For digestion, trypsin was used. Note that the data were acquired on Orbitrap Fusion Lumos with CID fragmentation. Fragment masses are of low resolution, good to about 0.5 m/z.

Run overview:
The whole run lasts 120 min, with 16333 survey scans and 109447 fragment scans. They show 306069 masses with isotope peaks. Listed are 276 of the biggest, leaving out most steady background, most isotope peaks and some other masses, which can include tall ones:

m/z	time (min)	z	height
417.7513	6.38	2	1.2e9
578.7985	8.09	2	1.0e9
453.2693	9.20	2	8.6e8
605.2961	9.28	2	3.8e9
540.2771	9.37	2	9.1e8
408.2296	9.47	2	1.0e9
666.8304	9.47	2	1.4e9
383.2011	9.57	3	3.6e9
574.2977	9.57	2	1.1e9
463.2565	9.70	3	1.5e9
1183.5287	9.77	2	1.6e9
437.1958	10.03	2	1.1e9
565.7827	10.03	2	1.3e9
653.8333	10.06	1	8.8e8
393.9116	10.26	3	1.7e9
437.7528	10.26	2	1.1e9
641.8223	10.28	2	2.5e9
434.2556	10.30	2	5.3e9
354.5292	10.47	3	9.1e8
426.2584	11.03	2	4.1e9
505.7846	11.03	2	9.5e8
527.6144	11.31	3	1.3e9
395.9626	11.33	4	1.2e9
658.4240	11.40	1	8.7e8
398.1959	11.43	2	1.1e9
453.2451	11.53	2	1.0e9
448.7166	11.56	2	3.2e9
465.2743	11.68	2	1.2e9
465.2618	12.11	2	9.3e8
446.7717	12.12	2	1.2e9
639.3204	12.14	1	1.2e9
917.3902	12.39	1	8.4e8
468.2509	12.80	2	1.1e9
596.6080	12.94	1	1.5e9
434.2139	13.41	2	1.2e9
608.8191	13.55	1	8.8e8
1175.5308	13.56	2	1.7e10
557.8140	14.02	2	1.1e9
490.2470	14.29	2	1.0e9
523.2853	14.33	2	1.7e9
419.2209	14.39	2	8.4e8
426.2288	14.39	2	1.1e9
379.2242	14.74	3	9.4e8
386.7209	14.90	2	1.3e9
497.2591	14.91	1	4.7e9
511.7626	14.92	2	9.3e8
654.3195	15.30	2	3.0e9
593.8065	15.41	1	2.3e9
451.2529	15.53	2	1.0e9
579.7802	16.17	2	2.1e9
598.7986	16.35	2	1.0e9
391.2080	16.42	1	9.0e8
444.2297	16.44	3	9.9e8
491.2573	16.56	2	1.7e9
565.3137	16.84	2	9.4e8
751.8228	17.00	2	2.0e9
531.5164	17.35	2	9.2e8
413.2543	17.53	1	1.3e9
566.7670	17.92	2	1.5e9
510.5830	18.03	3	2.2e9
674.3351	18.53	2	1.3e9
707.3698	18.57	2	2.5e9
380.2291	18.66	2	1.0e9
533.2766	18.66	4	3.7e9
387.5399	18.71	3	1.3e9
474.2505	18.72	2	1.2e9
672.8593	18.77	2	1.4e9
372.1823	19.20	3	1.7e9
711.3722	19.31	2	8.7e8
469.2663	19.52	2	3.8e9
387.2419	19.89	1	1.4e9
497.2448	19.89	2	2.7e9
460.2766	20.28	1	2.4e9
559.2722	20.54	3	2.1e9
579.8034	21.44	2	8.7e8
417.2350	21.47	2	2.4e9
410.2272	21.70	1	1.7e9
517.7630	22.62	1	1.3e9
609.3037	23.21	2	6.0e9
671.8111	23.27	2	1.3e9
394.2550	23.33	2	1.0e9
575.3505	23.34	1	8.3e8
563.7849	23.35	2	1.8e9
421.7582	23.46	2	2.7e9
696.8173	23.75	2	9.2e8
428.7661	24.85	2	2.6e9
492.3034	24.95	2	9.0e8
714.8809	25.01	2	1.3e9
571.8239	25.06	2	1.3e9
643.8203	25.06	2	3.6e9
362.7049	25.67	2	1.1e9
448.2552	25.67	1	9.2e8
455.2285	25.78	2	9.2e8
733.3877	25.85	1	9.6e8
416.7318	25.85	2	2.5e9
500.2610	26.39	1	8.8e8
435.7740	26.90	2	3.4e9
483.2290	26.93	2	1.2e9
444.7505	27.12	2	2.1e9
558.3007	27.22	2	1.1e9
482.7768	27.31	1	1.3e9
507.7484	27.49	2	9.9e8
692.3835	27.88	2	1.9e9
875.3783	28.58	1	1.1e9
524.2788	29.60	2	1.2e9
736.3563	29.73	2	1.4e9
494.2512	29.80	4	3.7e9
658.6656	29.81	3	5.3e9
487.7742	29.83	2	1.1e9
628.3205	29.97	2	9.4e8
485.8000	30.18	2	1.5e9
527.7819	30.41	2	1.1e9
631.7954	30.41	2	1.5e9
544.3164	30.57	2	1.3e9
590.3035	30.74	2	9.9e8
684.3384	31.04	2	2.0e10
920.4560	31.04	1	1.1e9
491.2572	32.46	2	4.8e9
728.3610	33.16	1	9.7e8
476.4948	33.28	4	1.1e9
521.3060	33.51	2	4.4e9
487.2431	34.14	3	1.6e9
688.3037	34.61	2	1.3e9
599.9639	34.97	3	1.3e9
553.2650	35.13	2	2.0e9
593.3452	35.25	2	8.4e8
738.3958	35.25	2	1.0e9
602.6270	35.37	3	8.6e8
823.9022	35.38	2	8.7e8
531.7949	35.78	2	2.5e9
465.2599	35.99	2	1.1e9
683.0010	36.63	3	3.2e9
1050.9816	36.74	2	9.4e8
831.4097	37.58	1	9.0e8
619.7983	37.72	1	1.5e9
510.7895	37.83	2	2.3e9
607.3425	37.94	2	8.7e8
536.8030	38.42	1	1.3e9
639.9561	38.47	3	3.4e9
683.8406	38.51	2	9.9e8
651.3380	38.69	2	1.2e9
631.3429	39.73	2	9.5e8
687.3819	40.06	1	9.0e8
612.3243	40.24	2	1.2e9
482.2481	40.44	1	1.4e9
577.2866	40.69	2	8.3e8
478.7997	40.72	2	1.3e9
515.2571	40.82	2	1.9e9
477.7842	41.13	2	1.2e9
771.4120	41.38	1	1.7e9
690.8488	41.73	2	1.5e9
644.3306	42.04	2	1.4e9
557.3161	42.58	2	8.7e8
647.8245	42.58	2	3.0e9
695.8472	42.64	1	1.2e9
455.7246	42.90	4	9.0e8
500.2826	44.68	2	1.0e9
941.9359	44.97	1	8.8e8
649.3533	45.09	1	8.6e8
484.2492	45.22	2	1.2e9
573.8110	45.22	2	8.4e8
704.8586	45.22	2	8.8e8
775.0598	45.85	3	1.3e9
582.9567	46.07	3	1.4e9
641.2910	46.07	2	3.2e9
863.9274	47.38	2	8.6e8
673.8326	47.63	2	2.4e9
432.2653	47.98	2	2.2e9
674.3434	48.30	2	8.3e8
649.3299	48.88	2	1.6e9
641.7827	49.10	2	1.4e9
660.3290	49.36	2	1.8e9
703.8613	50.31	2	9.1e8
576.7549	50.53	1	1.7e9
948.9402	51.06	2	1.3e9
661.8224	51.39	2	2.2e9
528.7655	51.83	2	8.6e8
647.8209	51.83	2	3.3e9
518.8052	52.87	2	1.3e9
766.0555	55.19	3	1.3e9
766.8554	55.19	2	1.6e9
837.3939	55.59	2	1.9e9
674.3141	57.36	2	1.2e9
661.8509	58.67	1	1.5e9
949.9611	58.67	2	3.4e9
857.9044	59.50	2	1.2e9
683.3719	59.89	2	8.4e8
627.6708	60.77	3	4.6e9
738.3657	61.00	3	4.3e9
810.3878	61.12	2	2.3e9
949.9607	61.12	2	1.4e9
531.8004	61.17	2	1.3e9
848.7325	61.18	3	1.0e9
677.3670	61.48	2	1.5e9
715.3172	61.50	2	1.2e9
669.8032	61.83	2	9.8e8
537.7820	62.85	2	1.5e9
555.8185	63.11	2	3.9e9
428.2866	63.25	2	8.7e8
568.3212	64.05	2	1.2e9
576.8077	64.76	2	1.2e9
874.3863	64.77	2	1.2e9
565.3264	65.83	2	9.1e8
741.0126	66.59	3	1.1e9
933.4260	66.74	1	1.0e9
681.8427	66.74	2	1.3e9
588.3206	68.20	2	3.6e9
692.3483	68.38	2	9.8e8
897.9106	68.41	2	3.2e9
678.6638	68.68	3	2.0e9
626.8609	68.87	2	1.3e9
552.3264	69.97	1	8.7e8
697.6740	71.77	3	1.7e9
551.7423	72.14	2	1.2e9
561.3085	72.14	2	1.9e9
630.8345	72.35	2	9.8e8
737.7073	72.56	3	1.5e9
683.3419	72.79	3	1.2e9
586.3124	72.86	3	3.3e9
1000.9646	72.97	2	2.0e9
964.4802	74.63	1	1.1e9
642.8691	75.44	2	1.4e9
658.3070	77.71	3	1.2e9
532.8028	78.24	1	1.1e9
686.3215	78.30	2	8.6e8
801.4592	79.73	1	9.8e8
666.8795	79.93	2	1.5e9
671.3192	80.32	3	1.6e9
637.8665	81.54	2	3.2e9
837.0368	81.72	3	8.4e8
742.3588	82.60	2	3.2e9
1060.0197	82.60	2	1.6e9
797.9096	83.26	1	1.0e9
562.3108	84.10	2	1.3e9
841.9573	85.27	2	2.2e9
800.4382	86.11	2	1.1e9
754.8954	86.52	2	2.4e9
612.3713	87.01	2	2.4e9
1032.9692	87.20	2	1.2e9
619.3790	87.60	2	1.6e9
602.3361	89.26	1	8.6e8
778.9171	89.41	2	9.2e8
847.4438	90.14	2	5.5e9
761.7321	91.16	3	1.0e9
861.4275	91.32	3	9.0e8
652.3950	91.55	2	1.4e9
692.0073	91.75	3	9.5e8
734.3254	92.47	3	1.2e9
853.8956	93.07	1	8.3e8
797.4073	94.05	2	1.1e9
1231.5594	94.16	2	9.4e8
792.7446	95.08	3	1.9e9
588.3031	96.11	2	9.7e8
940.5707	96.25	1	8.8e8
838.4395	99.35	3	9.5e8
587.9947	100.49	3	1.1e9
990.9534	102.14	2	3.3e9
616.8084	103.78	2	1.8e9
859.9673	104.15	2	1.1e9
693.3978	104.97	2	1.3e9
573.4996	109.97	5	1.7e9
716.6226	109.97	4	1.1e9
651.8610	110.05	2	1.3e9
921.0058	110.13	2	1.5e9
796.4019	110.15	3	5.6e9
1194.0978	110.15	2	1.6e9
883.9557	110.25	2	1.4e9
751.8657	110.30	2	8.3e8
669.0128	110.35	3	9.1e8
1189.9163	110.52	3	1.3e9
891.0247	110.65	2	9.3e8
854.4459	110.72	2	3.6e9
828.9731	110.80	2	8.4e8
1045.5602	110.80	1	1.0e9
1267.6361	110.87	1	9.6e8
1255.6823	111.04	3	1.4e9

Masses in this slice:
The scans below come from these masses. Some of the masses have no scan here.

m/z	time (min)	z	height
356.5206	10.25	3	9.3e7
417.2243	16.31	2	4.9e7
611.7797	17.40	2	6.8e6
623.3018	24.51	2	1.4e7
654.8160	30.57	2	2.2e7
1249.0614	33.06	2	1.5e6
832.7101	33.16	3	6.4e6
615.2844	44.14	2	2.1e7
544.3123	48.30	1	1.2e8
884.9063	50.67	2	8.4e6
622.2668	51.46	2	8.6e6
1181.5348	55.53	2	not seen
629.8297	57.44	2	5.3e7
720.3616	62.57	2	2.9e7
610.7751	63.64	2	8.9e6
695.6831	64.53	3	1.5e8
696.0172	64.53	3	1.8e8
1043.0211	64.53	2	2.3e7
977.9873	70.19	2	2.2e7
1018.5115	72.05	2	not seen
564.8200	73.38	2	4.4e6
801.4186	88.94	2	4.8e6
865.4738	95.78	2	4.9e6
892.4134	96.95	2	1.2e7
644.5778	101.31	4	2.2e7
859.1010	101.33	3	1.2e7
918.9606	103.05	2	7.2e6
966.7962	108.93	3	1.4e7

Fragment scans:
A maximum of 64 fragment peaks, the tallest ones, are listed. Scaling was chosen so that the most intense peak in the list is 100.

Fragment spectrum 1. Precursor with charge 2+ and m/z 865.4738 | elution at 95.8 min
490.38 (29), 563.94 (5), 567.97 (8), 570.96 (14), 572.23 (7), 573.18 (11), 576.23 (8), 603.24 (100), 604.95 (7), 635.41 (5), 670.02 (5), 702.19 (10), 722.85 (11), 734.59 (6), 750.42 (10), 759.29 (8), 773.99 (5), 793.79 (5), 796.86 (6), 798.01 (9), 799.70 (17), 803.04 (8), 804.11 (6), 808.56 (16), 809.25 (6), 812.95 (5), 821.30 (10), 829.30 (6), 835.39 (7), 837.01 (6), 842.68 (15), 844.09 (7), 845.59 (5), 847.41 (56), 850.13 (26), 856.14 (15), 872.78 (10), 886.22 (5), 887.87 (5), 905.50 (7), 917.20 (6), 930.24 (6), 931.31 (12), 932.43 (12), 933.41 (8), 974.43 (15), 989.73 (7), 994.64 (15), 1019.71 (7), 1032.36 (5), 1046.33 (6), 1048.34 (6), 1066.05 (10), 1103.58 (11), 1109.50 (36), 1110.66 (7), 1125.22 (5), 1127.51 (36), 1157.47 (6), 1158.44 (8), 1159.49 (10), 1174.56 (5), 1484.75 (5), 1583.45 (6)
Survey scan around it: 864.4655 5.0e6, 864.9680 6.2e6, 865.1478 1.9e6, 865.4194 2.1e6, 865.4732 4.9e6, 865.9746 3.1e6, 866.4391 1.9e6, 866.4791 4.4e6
Interpreted peaks: 603.24 = y5; 702.19 = y6; 750.42 = y14-H2O++; 759.29 = y14++; 856.14 = precursor-H2O++; 974.43 = y9; 1103.58 = y10; 1109.50 = b11-H2O; 1110.66 = b11-H2O M+1; 1127.51 = b11; 1157.47 = y11-NH3; 1174.56 = y11; 1484.75 = b14
Peptide candidates:
1) VLELTAEGNTVPFIAR (confidence 95%)

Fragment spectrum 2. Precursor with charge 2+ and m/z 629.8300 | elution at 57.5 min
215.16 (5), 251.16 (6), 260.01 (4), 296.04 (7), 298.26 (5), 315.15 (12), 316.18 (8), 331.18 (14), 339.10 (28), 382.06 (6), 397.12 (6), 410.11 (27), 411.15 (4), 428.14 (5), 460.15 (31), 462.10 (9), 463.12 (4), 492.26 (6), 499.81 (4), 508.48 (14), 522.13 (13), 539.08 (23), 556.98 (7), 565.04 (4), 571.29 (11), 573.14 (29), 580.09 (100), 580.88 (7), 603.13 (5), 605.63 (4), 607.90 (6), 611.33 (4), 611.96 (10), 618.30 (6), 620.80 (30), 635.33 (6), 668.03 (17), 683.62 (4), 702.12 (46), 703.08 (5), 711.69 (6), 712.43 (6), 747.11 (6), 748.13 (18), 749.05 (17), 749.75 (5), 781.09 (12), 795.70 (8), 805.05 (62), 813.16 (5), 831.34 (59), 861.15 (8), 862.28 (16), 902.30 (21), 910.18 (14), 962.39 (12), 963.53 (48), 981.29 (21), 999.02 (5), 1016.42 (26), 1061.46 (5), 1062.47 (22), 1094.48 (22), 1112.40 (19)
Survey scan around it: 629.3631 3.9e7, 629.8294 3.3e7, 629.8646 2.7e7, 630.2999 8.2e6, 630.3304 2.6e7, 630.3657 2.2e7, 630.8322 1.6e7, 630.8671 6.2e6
Interpreted peaks: 215.16 = a2; 260.01 = y2; 331.18 = y3; 339.10 = b3-H2O; 410.11 = b4-H2O; 428.14 = b4; 460.15 = y4; 539.08 = b5-H2O; 573.14 = y5; 620.80 = precursor-H2O++; 702.12 = y6; 703.08 = y6 M+1; 831.34 = y7; 902.30 = y8; 981.29 = b9-H2O; 1016.42 = y9; 1094.48 = b10-H2O; 1112.40 = b10
Peptide candidates:
1) ELNAEELEALK (confidence 99%)

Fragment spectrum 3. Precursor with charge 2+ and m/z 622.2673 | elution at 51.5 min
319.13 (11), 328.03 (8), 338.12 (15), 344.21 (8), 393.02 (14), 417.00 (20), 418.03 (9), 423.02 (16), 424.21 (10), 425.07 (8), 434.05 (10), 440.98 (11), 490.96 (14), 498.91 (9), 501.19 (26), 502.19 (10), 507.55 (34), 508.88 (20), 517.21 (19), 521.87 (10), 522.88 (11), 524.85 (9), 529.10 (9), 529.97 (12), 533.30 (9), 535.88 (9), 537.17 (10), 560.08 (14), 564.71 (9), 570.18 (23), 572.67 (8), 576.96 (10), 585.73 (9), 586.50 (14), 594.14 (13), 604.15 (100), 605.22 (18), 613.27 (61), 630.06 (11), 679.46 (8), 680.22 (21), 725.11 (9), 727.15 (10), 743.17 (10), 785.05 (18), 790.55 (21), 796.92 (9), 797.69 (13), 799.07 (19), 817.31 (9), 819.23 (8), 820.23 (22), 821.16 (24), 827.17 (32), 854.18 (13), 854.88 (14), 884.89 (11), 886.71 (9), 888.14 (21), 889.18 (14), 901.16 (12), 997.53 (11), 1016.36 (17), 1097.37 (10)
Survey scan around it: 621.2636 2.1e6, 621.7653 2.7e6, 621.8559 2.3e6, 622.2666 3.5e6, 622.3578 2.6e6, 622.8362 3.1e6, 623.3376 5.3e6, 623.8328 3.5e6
Interpreted peaks: 417.00 = b3; 517.21 = y4; 613.27 = precursor-H2O++; 680.22 = y5; 727.15 = b5; 827.17 = y6
Peptide candidates:
1) C[Nethylmaleimide]GMFYVNER (confidence 90%)

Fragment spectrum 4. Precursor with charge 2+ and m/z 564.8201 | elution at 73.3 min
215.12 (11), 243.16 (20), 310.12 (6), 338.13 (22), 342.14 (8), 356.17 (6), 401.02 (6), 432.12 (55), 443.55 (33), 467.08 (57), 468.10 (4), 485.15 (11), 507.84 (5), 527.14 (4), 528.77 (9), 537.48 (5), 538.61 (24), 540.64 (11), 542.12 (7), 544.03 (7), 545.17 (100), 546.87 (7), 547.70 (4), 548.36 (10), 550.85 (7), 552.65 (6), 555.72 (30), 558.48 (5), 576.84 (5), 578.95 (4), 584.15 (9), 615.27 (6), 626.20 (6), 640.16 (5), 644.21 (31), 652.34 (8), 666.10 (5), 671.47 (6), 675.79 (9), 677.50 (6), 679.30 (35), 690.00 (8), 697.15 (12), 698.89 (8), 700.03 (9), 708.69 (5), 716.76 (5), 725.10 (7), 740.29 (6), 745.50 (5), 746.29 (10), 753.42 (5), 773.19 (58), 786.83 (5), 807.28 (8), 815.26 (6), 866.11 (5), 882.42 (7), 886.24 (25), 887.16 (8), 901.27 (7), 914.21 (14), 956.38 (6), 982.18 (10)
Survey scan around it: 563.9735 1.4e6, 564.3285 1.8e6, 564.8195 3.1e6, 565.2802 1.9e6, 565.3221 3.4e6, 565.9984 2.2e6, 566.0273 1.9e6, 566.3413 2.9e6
Interpreted peaks: 215.12 = a2; 243.16 = b2; 338.13 = b3-H2O; 356.17 = b3; 432.12 = y4; 443.55 = y8++; 467.08 = b4-H2O; 468.10 = b4-H2O M+1; 485.15 = b4; 545.17 = y5; 555.72 = precursor-H2O++; 584.15 = b5; 644.21 = y6; 679.30 = b6-H2O; 697.15 = b6; 773.19 = y7; 886.24 = y8; 887.16 = y8 M+1; 982.18 = b9
Peptide candidates:
1) EIIEVLPGMK (confidence 95%)

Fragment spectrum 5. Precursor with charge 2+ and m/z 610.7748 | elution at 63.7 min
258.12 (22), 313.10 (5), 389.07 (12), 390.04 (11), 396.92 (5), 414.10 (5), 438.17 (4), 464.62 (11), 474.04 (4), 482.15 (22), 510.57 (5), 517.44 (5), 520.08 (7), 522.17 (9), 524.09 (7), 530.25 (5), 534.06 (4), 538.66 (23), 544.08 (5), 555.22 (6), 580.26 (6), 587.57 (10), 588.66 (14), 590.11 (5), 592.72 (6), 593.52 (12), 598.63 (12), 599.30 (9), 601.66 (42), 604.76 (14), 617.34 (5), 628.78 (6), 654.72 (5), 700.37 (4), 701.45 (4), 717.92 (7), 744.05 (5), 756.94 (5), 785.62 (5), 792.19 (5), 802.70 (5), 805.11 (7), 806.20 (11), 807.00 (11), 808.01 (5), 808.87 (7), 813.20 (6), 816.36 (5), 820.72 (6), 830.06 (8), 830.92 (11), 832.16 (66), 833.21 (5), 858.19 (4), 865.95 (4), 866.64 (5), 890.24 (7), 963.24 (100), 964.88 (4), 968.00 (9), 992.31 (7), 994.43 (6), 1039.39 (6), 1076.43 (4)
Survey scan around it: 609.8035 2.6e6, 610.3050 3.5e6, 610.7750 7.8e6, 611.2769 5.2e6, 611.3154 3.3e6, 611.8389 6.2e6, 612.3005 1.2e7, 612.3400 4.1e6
Interpreted peaks: 258.12 = b3; 389.07 = b4; 482.15 = y7++; 538.66 = y8++; 601.66 = precursor-H2O++; 813.20 = b7-H2O; 832.16 = y6; 833.21 = y6 M+1; 963.24 = y7; 1039.39 = b9; 1076.43 = y8
Peptide candidates:
1) SGIMC[Nethylmaleimide]TIHAY (confidence 99%)

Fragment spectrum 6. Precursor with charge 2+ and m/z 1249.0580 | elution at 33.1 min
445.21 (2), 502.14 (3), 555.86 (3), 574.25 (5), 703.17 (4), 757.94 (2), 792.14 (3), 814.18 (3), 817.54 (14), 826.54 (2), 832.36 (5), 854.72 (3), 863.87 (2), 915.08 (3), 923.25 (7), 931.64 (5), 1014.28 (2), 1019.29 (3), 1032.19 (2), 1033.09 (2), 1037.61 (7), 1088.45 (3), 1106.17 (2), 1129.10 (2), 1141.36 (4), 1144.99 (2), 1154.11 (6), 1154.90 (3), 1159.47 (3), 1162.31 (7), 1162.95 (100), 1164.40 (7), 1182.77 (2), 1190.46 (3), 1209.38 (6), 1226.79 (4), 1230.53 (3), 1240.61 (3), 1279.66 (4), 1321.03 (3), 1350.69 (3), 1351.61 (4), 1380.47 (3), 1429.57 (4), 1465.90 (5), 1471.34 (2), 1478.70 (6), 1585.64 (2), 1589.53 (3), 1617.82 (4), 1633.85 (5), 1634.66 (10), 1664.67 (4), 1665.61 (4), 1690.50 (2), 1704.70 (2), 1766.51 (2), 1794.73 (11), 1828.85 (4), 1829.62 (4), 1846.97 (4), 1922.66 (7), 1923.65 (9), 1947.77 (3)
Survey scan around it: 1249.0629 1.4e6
Interpreted peaks: 445.21 = y4; 574.25 = y5; 703.17 = y6; 817.54 = y14++; 832.36 = y7; 1019.29 = b9; 1088.45 = a10; 1162.95 = y20++; 1279.66 = b11; 1350.69 = b12; 1478.70 = y13; 1617.82 = y14-NH3; 1634.66 = y14; 1794.73 = b16; 1828.85 = y16-H2O; 1846.97 = y16; 1923.65 = b17; 1947.77 = y17
Peptide candidates:
1) GDLYTTPDRPYAN[Deamidated]AEEEESNPK (confidence 95%)

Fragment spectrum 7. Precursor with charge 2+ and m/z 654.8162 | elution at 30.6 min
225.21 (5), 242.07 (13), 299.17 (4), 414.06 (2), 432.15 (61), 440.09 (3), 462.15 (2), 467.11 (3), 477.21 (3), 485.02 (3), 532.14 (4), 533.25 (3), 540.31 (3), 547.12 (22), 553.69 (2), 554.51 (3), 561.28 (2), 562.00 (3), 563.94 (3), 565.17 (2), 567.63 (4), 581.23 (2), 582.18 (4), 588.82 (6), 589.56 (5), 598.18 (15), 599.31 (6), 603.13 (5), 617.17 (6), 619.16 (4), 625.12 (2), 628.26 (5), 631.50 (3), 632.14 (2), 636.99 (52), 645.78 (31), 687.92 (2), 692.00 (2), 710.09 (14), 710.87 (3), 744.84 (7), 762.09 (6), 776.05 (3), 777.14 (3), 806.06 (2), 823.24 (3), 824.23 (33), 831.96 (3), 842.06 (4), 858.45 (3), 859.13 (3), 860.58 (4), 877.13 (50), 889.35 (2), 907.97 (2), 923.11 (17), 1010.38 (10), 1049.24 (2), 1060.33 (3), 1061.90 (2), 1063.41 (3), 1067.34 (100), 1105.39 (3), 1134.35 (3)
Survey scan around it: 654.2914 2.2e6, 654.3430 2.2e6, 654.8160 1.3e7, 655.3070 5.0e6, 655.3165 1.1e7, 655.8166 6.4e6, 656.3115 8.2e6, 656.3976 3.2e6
Interpreted peaks: 242.07 = b2; 299.17 = b3; 414.06 = y4-H2O; 432.15 = y4; 467.11 = b5-H2O; 485.02 = b5; 547.12 = y5; 581.23 = b6-H2O; 582.18 = b6-NH3; 598.18 = y11++; 645.78 = precursor-H2O++; 710.09 = y6; 824.23 = y7; 877.13 = b8; 923.11 = y8; 1010.38 = y9; 1067.34 = y10; 1105.39 = b10
Peptide candidates:
1) LQGSVNYDPMGK (confidence 99%)

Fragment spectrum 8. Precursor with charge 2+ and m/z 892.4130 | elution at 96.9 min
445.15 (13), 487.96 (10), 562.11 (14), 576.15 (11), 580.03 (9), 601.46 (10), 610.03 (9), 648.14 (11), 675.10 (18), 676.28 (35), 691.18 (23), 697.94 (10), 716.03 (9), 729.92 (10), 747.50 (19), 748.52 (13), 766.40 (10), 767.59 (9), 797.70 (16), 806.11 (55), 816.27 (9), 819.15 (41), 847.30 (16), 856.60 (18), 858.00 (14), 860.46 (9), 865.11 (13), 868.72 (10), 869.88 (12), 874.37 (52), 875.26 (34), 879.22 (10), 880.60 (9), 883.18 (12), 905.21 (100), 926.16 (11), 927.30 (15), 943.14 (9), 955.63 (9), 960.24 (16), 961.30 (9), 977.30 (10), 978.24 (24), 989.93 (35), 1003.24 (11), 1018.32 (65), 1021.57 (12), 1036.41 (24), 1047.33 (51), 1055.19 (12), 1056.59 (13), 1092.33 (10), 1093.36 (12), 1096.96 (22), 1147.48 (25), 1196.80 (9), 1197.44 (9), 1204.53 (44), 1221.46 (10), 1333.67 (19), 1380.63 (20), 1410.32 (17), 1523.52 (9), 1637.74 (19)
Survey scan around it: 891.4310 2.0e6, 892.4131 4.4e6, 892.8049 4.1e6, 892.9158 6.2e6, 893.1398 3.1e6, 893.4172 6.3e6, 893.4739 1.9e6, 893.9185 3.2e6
Interpreted peaks: 445.15 = y4; 562.11 = b5-H2O; 576.15 = y5; 580.03 = b5; 691.18 = y6; 806.11 = y7; 879.22 = b7; 883.18 = precursor-H2O++; 905.21 = y8; 960.24 = b8-H2O; 961.30 = b8-H2O M+1; 978.24 = b8; 1018.32 = y9; 1093.36 = b9; 1204.53 = y10; 1333.67 = y11; 1410.32 = b12; 1523.52 = b13
Peptide candidates:
1) YSAEEWIVDDMALNK (confidence 99%)

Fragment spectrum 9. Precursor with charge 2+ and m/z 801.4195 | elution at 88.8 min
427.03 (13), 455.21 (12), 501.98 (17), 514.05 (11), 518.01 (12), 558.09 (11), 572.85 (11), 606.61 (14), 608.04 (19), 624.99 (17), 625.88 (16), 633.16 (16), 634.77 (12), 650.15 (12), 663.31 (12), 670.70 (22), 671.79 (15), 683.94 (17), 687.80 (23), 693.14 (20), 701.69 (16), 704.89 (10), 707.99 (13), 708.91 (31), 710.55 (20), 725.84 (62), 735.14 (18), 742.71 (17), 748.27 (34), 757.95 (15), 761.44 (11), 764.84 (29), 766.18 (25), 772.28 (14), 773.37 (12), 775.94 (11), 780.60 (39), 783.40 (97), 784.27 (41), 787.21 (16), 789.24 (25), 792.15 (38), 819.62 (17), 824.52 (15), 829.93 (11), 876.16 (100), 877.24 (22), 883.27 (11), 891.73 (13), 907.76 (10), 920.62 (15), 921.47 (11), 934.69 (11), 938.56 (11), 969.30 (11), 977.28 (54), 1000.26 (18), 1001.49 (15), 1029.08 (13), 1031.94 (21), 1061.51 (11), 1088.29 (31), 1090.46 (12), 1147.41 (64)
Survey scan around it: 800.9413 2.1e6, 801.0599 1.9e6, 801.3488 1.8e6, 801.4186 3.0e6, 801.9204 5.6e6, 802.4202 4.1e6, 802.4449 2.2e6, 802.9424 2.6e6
Interpreted peaks: 427.03 = a5; 455.21 = b5; 501.98 = y4; 633.16 = y5; 748.27 = y6; 766.18 = b9-NH3; 783.40 = b9; 784.27 = b9 M+1; 792.15 = precursor-H2O++; 876.16 = y8; 877.24 = y8 M+1; 969.30 = b11; 977.28 = y9; 1090.46 = y10; 1147.41 = y11
Peptide candidates:
1) GVNALGLTGADMN[Deamidated]VIR (confidence 50%)
2) GVNAIGLTGADMN[Deamidated]VIR (confidence 50%)

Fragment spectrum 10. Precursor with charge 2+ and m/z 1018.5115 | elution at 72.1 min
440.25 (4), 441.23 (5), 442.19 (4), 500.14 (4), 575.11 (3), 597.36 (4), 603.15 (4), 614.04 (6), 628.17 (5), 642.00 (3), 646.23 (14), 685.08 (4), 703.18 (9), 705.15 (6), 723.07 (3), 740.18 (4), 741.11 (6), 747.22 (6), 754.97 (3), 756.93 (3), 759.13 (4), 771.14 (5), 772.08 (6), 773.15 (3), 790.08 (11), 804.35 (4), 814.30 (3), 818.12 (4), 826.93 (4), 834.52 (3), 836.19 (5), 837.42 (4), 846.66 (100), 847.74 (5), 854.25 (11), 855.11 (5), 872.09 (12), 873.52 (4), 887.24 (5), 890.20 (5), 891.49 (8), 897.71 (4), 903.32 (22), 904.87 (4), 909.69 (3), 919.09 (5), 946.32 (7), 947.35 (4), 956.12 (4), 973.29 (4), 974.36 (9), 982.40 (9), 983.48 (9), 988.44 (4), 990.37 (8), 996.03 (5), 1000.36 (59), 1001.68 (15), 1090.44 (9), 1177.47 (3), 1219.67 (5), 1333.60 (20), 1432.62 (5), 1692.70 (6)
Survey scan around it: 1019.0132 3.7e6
Interpreted peaks: 441.23 = b4; 703.18 = y7 or b6; 804.35 = y8; 846.66 = y16++; 891.49 = y9; 903.32 = y17++; 946.32 = b8; 947.35 = b8 M+1; 1000.36 = b9-NH3; 1090.44 = y11; 1219.67 = y12; 1333.60 = y13 or b12; 1432.62 = y14; 1692.70 = y16
Peptide candidates:
1) TEIPYVNEAQSTDVTAAVK (confidence 99%)

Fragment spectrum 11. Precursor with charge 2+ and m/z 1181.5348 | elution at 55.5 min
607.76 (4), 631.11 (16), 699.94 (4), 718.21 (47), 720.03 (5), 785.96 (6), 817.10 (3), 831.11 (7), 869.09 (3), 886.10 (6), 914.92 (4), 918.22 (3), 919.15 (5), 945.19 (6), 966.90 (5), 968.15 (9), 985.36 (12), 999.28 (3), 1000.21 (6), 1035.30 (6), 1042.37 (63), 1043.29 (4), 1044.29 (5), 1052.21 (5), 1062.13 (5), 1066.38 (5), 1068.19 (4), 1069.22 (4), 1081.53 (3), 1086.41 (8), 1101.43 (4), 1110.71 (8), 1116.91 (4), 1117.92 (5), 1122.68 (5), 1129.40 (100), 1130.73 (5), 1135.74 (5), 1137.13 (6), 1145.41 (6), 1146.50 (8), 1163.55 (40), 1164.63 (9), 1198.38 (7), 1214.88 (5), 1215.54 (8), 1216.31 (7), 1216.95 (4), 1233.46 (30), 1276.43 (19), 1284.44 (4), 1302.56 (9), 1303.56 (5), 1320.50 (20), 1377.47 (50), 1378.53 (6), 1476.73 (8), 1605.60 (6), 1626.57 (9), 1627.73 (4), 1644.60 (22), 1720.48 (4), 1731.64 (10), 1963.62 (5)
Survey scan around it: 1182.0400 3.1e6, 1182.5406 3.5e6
Interpreted peaks: 631.11 = y5; 718.21 = y6; 831.11 = y7; 869.09 = b8-NH3; 886.10 = b8; 945.19 = y8; 968.15 = b9-NH3; 985.36 = b9; 1042.37 = y9; 1043.29 = y9 M+1; 1068.19 = b10-H2O; 1086.41 = b10; 1129.40 = y10; 1215.54 = b11-H2O; 1233.46 = b11; 1276.43 = y11; 1302.56 = b12-H2O; 1303.56 = b12-H2O M+1; 1320.50 = b12; 1377.47 = y12; 1378.53 = y12 M+1; 1476.73 = y13; 1605.60 = y14; 1626.57 = b15-H2O; 1644.60 = b15; 1731.64 = b16; 1963.62 = y17
Peptide candidates:
1) AQAQNEDEVTFSPNISPEEEK (confidence 99%)

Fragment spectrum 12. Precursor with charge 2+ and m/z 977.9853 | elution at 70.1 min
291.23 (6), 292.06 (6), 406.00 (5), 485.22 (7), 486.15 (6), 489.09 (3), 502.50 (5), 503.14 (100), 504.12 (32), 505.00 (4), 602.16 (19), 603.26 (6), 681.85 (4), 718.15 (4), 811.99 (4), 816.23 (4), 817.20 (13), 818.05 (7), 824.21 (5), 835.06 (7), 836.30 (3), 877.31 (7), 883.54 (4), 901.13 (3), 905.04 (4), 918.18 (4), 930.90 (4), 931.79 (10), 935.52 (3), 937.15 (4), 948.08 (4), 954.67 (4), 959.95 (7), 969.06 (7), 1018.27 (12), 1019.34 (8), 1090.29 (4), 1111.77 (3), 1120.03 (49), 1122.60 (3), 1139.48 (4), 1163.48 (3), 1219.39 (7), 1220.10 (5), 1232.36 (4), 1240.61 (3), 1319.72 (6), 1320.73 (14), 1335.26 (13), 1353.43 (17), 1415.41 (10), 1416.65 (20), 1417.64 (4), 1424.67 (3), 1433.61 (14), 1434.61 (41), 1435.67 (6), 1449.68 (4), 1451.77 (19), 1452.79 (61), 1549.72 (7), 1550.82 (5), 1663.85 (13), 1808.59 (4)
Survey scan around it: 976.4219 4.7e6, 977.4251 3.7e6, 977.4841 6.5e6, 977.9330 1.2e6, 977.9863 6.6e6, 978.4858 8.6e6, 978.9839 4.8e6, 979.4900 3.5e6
Interpreted peaks: nothing assigned
Peptide candidates: no peptide assigned

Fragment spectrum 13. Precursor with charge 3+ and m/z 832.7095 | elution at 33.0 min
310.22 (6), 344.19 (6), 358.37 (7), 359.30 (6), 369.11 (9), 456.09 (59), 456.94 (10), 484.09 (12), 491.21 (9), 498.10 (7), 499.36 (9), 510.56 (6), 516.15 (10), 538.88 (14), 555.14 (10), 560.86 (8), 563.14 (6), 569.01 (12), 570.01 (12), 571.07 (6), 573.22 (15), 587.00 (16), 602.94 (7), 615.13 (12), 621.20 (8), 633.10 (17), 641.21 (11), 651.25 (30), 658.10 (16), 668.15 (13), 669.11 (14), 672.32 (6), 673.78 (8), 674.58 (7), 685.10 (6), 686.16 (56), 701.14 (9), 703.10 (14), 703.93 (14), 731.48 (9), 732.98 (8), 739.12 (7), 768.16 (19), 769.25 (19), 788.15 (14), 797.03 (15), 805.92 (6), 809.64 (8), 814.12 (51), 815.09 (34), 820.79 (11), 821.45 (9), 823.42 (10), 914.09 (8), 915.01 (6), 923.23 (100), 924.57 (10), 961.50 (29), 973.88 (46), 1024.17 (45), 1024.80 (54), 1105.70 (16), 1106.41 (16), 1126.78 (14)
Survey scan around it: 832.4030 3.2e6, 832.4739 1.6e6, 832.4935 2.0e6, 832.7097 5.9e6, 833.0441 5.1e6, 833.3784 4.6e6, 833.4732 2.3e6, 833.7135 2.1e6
Interpreted peaks: 358.37 = y3; 651.25 = b6; 703.10 = y6; 732.98 = b13++; 814.12 = y21+++; 923.23 = y16++; 961.50 = y8; 973.88 = y17++; 1024.80 = y18++; 1106.41 = y19++
Peptide candidates:
1) GDLYTTPDRPYANAEEEESNPK (confidence 90%)

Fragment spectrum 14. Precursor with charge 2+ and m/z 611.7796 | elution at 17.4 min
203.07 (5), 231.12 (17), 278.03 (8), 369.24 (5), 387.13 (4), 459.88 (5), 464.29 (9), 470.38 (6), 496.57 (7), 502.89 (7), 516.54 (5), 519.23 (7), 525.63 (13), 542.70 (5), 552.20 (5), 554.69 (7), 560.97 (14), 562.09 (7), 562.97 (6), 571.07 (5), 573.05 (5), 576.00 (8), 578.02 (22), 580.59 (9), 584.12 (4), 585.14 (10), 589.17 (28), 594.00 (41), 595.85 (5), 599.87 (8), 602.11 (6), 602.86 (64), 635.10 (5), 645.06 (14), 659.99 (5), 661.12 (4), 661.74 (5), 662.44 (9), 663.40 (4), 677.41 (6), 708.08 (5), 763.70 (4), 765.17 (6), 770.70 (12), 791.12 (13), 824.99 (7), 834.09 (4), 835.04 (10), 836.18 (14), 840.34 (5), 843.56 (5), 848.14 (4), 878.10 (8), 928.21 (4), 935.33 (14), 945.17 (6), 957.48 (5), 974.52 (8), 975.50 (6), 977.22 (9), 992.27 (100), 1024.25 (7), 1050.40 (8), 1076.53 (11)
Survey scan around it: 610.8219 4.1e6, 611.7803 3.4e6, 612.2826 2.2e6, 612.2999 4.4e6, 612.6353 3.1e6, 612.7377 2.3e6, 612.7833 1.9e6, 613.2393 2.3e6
Interpreted peaks: 203.07 = a2; 231.12 = b2; 278.03 = y2; 464.29 = y3; 560.97 = y10++ or y4-NH3; 578.02 = y4; 602.86 = precursor-H2O++; 645.06 = b7; 791.12 = y6; 878.10 = y7; 928.21 = b9-NH3; 935.33 = y8; 945.17 = b9; 992.27 = y9; 1076.53 = b10
Peptide candidates:
1) TEGGSNVNWMK (confidence 99%)

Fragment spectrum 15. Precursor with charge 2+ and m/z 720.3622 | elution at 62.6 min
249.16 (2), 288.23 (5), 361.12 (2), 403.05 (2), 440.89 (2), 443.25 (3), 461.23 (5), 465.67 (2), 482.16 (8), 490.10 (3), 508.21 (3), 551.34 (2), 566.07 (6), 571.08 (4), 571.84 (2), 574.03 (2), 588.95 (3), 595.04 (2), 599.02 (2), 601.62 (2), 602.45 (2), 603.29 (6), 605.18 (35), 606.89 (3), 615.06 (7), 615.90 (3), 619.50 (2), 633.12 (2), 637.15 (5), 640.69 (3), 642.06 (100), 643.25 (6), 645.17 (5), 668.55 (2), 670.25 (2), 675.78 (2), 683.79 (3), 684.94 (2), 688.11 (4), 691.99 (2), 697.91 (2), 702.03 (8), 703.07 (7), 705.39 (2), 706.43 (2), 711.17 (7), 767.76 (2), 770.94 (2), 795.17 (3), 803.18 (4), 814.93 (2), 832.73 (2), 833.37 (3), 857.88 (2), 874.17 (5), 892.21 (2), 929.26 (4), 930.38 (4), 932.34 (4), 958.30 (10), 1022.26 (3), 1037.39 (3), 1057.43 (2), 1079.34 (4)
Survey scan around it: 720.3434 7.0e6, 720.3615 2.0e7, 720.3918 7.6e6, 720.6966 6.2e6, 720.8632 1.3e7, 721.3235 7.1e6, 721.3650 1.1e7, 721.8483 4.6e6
Interpreted peaks: 288.23 = y2; 403.05 = y3; 482.16 = b5; 566.07 = y4; 637.15 = y5; 642.06 = y11++; 645.17 = b6; 795.17 = y7; 803.18 = b8; 874.17 = b9; 958.30 = y8; 1037.39 = b10
Peptide candidates:
1) GVPEVYASAYDLR (confidence 99%)

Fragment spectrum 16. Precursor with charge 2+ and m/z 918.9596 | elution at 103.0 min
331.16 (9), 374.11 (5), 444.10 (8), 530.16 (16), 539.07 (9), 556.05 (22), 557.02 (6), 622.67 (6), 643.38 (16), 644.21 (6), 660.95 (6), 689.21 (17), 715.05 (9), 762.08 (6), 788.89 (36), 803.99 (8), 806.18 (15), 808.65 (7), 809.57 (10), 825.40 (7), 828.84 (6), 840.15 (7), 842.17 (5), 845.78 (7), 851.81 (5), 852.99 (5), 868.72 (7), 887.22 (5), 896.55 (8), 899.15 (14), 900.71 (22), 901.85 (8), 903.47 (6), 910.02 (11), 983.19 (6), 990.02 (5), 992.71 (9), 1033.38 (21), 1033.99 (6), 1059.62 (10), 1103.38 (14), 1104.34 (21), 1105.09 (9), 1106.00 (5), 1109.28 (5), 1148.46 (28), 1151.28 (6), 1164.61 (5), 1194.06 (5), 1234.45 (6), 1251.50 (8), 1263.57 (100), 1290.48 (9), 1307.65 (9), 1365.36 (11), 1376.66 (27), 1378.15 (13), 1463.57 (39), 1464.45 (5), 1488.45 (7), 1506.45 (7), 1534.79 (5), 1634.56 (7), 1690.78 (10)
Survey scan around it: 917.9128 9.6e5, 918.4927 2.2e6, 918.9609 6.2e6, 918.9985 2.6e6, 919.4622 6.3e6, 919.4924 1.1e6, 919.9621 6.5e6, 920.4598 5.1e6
Interpreted peaks: 331.16 = y3; 374.11 = b4; 444.10 = b5-NH3; 530.16 = y5; 556.05 = b6-H2O; 643.38 = y6; 644.21 = y6 M+1; 689.21 = b7; 803.99 = b8; 806.18 = y7; 899.15 = b9-H2O; 903.47 = y8-NH3; 910.02 = precursor-H2O++; 1033.38 = y9; 1148.46 = y10; 1263.57 = y11; 1290.48 = b12-NH3; 1307.65 = b12; 1376.66 = y12; 1463.57 = y13; 1464.45 = y13 M+1; 1488.45 = b14-H2O; 1506.45 = b14; 1534.79 = y14; 1690.78 = b16
Peptide candidates:
1) MGNASIDDINYLAQAIK (confidence 99%)

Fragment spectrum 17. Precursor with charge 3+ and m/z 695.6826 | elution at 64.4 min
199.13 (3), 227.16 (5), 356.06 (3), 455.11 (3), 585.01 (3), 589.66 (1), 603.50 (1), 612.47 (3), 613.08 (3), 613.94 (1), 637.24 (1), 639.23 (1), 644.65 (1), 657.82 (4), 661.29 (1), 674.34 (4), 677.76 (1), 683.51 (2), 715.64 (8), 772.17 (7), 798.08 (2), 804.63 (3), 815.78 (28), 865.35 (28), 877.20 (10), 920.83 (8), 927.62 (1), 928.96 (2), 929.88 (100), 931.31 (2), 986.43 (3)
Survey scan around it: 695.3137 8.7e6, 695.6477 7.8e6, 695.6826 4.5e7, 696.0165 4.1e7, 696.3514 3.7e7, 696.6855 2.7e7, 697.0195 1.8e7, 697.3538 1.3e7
Interpreted peaks: 199.13 = a2; 227.16 = b2; 356.06 = b3; 455.11 = b4; 715.64 = y13++; 772.17 = y14++; 815.78 = y15++; 865.35 = y16++; 920.83 = y17-H2O++; 929.88 = y17++; 986.43 = y18++
Peptide candidates:
1) LIEVSLDENDSVTHDTIGK (confidence 90%)

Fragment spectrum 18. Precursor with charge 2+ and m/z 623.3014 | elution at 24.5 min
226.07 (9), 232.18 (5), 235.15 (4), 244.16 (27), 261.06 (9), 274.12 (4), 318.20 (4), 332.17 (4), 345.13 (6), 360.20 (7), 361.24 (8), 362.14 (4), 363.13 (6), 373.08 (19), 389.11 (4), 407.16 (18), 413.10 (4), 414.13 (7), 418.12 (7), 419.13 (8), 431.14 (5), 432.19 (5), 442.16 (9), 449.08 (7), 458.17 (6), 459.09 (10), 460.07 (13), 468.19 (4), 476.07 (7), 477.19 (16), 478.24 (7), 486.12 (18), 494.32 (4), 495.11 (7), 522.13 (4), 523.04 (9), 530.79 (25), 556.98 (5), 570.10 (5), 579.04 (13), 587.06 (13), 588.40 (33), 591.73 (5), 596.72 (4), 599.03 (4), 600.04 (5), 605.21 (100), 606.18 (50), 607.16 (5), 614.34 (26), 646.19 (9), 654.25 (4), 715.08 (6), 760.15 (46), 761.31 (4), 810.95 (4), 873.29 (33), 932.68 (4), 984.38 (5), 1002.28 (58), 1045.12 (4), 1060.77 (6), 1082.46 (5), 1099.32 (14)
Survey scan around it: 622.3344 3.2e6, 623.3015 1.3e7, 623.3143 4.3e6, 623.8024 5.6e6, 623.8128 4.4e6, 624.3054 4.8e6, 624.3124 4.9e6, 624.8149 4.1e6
Interpreted peaks: 226.07 = b2-H2O; 244.16 = b2; 345.13 = a3; 373.08 = b3; 418.12 = y4; 458.17 = a4; 468.19 = b4-H2O; 486.12 = b4; 600.04 = b5; 614.34 = precursor-H2O++; 646.19 = y6; 715.08 = b6; 760.15 = y7; 761.31 = y7 M+1; 873.29 = y8; 984.38 = y9-H2O; 1002.28 = y9; 1082.46 = b10-NH3; 1099.32 = b10
Peptide candidates:
1) NEEINDIDGVK (confidence 99%)

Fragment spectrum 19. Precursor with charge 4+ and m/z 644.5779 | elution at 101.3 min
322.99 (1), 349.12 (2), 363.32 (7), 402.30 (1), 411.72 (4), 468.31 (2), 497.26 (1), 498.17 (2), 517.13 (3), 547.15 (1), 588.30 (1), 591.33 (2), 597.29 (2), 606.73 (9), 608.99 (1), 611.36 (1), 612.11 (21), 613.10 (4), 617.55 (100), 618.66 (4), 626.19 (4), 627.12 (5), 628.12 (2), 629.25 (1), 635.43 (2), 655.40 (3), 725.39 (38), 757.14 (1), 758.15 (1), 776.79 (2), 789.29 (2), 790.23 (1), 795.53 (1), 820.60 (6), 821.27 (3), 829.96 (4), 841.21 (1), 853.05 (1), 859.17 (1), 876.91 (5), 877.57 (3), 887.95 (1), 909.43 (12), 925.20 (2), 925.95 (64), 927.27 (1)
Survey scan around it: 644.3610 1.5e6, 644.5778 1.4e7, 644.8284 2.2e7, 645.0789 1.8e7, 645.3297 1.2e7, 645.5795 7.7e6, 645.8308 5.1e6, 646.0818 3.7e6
Interpreted peaks: 363.32 = b7++; 517.13 = y3; 606.73 = b15+++; 612.11 = b6; 613.10 = b6 M+1; 617.55 = y13+++; 627.12 = y4-H2O; 628.12 = y4-H2O M+1; 725.39 = b7; 877.57 = y12++; 909.43 = b15++; 925.95 = y13++
Peptide candidates:
1) RGIAVDIPIWKPENC[Nethylmaleimide]IQC[Nethylmaleimide]NR (confidence 90%)

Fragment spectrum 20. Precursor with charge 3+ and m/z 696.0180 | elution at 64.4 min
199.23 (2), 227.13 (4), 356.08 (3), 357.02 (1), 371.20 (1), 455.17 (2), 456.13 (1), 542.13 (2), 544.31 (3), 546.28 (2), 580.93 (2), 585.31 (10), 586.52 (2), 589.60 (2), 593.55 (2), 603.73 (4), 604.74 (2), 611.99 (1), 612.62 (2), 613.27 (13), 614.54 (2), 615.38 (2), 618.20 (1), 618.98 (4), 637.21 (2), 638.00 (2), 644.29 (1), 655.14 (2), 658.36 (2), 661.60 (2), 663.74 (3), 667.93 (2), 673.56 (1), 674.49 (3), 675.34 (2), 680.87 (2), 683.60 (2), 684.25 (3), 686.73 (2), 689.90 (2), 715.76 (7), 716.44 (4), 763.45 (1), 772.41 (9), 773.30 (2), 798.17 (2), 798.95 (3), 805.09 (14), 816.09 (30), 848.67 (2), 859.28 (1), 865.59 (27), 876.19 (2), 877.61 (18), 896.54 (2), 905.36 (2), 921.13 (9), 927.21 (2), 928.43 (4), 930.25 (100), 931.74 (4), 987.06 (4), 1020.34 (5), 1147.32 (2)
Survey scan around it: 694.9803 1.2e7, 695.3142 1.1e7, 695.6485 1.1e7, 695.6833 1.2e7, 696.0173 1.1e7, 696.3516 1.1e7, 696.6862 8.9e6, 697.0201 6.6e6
Interpreted peaks: 199.23 = a2; 227.13 = b2; 356.08 = b3; 455.17 = b4; 542.13 = b5; 689.90 = precursor-H2O+++; 715.76 = y13++; 772.41 = y14++; 816.09 = y15++; 865.59 = y16++; 921.13 = y17-H2O++; 930.25 = y17++
Peptide candidates:
1) LIEVSLDENDSVTHDTIGK picked at isotope +1 (confidence 90%)

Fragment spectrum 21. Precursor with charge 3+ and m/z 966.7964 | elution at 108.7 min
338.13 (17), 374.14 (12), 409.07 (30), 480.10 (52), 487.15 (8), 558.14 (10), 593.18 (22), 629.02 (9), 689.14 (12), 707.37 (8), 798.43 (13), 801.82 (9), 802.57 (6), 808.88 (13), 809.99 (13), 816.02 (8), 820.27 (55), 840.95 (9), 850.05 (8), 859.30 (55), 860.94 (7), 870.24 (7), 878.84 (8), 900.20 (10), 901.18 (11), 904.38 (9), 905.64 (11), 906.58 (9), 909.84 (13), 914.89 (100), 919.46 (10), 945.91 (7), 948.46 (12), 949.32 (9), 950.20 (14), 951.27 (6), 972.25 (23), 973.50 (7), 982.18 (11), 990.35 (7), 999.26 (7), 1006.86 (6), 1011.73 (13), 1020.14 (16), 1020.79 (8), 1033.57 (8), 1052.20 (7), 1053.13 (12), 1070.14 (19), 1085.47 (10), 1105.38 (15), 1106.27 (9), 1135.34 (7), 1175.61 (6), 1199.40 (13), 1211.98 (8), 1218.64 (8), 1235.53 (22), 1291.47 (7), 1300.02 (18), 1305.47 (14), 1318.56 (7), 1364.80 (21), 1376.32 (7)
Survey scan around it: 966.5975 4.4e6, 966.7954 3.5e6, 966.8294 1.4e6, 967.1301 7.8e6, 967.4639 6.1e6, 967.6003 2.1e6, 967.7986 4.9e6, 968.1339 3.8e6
Interpreted peaks: 558.14 = y4-NH3; 689.14 = y5; 809.99 = y14++; 859.30 = y7; 914.89 = y16++; 950.20 = y17++; 972.25 = y8; 982.18 = b8-NH3; 999.26 = b8; 1006.86 = y18++; 1020.14 = b18++; 1052.20 = b9-H2O; 1070.14 = b9; 1085.47 = y9; 1105.38 = b20++; 1199.40 = y10; 1235.53 = y21++; 1300.02 = y22++; 1364.80 = y23++; 1376.32 = b24++
Peptide candidates:
1) AVEEC[Nethylmaleimide]NDLAPLHNPANLIGINAC[Nethylmaleimide]EK (confidence 99%)

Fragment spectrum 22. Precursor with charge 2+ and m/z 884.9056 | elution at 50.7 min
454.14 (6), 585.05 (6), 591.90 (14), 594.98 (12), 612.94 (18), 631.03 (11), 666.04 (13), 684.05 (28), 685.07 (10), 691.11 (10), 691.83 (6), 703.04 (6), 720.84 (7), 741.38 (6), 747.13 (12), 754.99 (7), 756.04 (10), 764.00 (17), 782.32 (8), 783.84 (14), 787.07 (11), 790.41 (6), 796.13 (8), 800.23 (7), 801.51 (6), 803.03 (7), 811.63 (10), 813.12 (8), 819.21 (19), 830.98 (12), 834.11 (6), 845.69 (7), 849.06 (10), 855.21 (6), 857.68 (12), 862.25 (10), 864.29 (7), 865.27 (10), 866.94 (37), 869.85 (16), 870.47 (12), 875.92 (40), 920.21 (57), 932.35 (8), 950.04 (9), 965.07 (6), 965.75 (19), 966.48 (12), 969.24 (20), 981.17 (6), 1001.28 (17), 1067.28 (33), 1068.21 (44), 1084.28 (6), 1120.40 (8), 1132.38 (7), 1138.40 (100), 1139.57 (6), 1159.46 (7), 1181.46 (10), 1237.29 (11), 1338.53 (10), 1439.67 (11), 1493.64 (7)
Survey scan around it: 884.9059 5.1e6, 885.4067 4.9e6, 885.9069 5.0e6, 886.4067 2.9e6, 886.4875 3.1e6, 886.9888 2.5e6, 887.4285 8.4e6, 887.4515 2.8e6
Interpreted peaks: 591.90 = y5; 612.94 = b5-H2O; 631.03 = b5; 684.05 = b6-H2O; 685.07 = b6-H2O M+1; 691.11 = y6; 819.21 = y7; 834.11 = y14++; 849.06 = b7; 875.92 = precursor-H2O++; 920.21 = y8; 932.35 = b8-H2O; 950.04 = b8; 1067.28 = y9; 1120.40 = y10-H2O; 1138.40 = y10; 1139.57 = y10 M+1; 1159.46 = b10-H2O; 1237.29 = y11; 1338.53 = y12; 1439.67 = y13
Peptide candidates:
1) TC[Nethylmaleimide]TTVAFTQVNSEDK (confidence 99%)

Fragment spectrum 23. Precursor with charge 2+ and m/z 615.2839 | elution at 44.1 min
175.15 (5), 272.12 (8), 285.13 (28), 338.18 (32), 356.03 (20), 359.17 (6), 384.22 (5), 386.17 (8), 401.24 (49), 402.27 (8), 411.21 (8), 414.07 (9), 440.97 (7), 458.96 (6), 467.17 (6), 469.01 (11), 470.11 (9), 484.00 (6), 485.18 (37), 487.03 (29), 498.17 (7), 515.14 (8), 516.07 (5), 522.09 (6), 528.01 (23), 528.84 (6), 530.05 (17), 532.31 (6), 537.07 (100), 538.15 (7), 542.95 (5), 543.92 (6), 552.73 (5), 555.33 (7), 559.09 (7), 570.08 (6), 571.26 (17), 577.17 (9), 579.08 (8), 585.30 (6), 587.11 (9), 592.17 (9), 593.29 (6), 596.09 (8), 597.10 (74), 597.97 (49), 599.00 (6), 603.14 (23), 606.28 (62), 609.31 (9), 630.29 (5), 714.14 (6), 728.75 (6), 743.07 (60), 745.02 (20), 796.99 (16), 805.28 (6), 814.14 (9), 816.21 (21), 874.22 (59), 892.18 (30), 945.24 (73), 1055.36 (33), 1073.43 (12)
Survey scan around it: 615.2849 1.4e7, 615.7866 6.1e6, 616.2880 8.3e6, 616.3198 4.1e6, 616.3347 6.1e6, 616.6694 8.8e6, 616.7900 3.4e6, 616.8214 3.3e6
Interpreted peaks: 175.15 = y1; 285.13 = b3; 338.18 = y2; 356.03 = b4; 467.17 = y3-H2O; 469.01 = b5-H2O; 485.18 = y3; 487.03 = b5; 537.07 = y8++; 587.11 = y9++; 596.09 = y4-H2O; 597.10 = y4-NH3; 606.28 = precursor-H2O++; 743.07 = y5; 745.02 = b7; 874.22 = y6; 892.18 = b8; 945.24 = y7; 1055.36 = b9; 1073.43 = y8
Peptide candidates:
1) GVQAMEEFYR (confidence 99%)

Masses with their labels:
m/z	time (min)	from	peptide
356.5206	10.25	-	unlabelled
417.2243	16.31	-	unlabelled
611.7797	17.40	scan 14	TEGGSNVNWMK
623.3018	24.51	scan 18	NEEINDIDGVK
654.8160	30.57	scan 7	LQGSVNYDPMGK
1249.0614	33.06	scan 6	GDLYTTPDRPYAN[Deamidated]AEEEESNPK
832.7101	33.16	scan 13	GDLYTTPDRPYANAEEEESNPK
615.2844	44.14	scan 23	GVQAMEEFYR
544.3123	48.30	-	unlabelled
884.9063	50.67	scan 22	TC[Nethylmaleimide]TTVAFTQVNSEDK
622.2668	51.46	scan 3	C[Nethylmaleimide]GMFYVNER
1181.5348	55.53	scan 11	AQAQNEDEVTFSPNISPEEEK
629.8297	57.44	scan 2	ELNAEELEALK
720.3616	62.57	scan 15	GVPEVYASAYDLR
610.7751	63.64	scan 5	SGIMC[Nethylmaleimide]TIHAY
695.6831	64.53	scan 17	LIEVSLDENDSVTHDTIGK
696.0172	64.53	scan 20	LIEVSLDENDSVTHDTIGK picked at isotope +1
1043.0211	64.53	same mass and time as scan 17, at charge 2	LIEVSLDENDSVTHDTIGK
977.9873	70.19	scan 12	unlabelled
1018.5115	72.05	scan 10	TEIPYVNEAQSTDVTAAVK
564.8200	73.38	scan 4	EIIEVLPGMK
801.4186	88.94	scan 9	GVNALGLTGADMN[Deamidated]VIR (I or L uncertain)
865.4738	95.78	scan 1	VLELTAEGNTVPFIAR
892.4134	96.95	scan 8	YSAEEWIVDDMALNK
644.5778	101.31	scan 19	RGIAVDIPIWKPENC[Nethylmaleimide]IQC[Nethylmaleimide]NR
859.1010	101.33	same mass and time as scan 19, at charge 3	RGIAVDIPIWKPENC[Nethylmaleimide]IQC[Nethylmaleimide]NR
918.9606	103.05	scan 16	MGNASIDDINYLAQAIK
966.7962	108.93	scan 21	AVEEC[Nethylmaleimide]NDLAPLHNPANLIGINAC[Nethylmaleimide]EK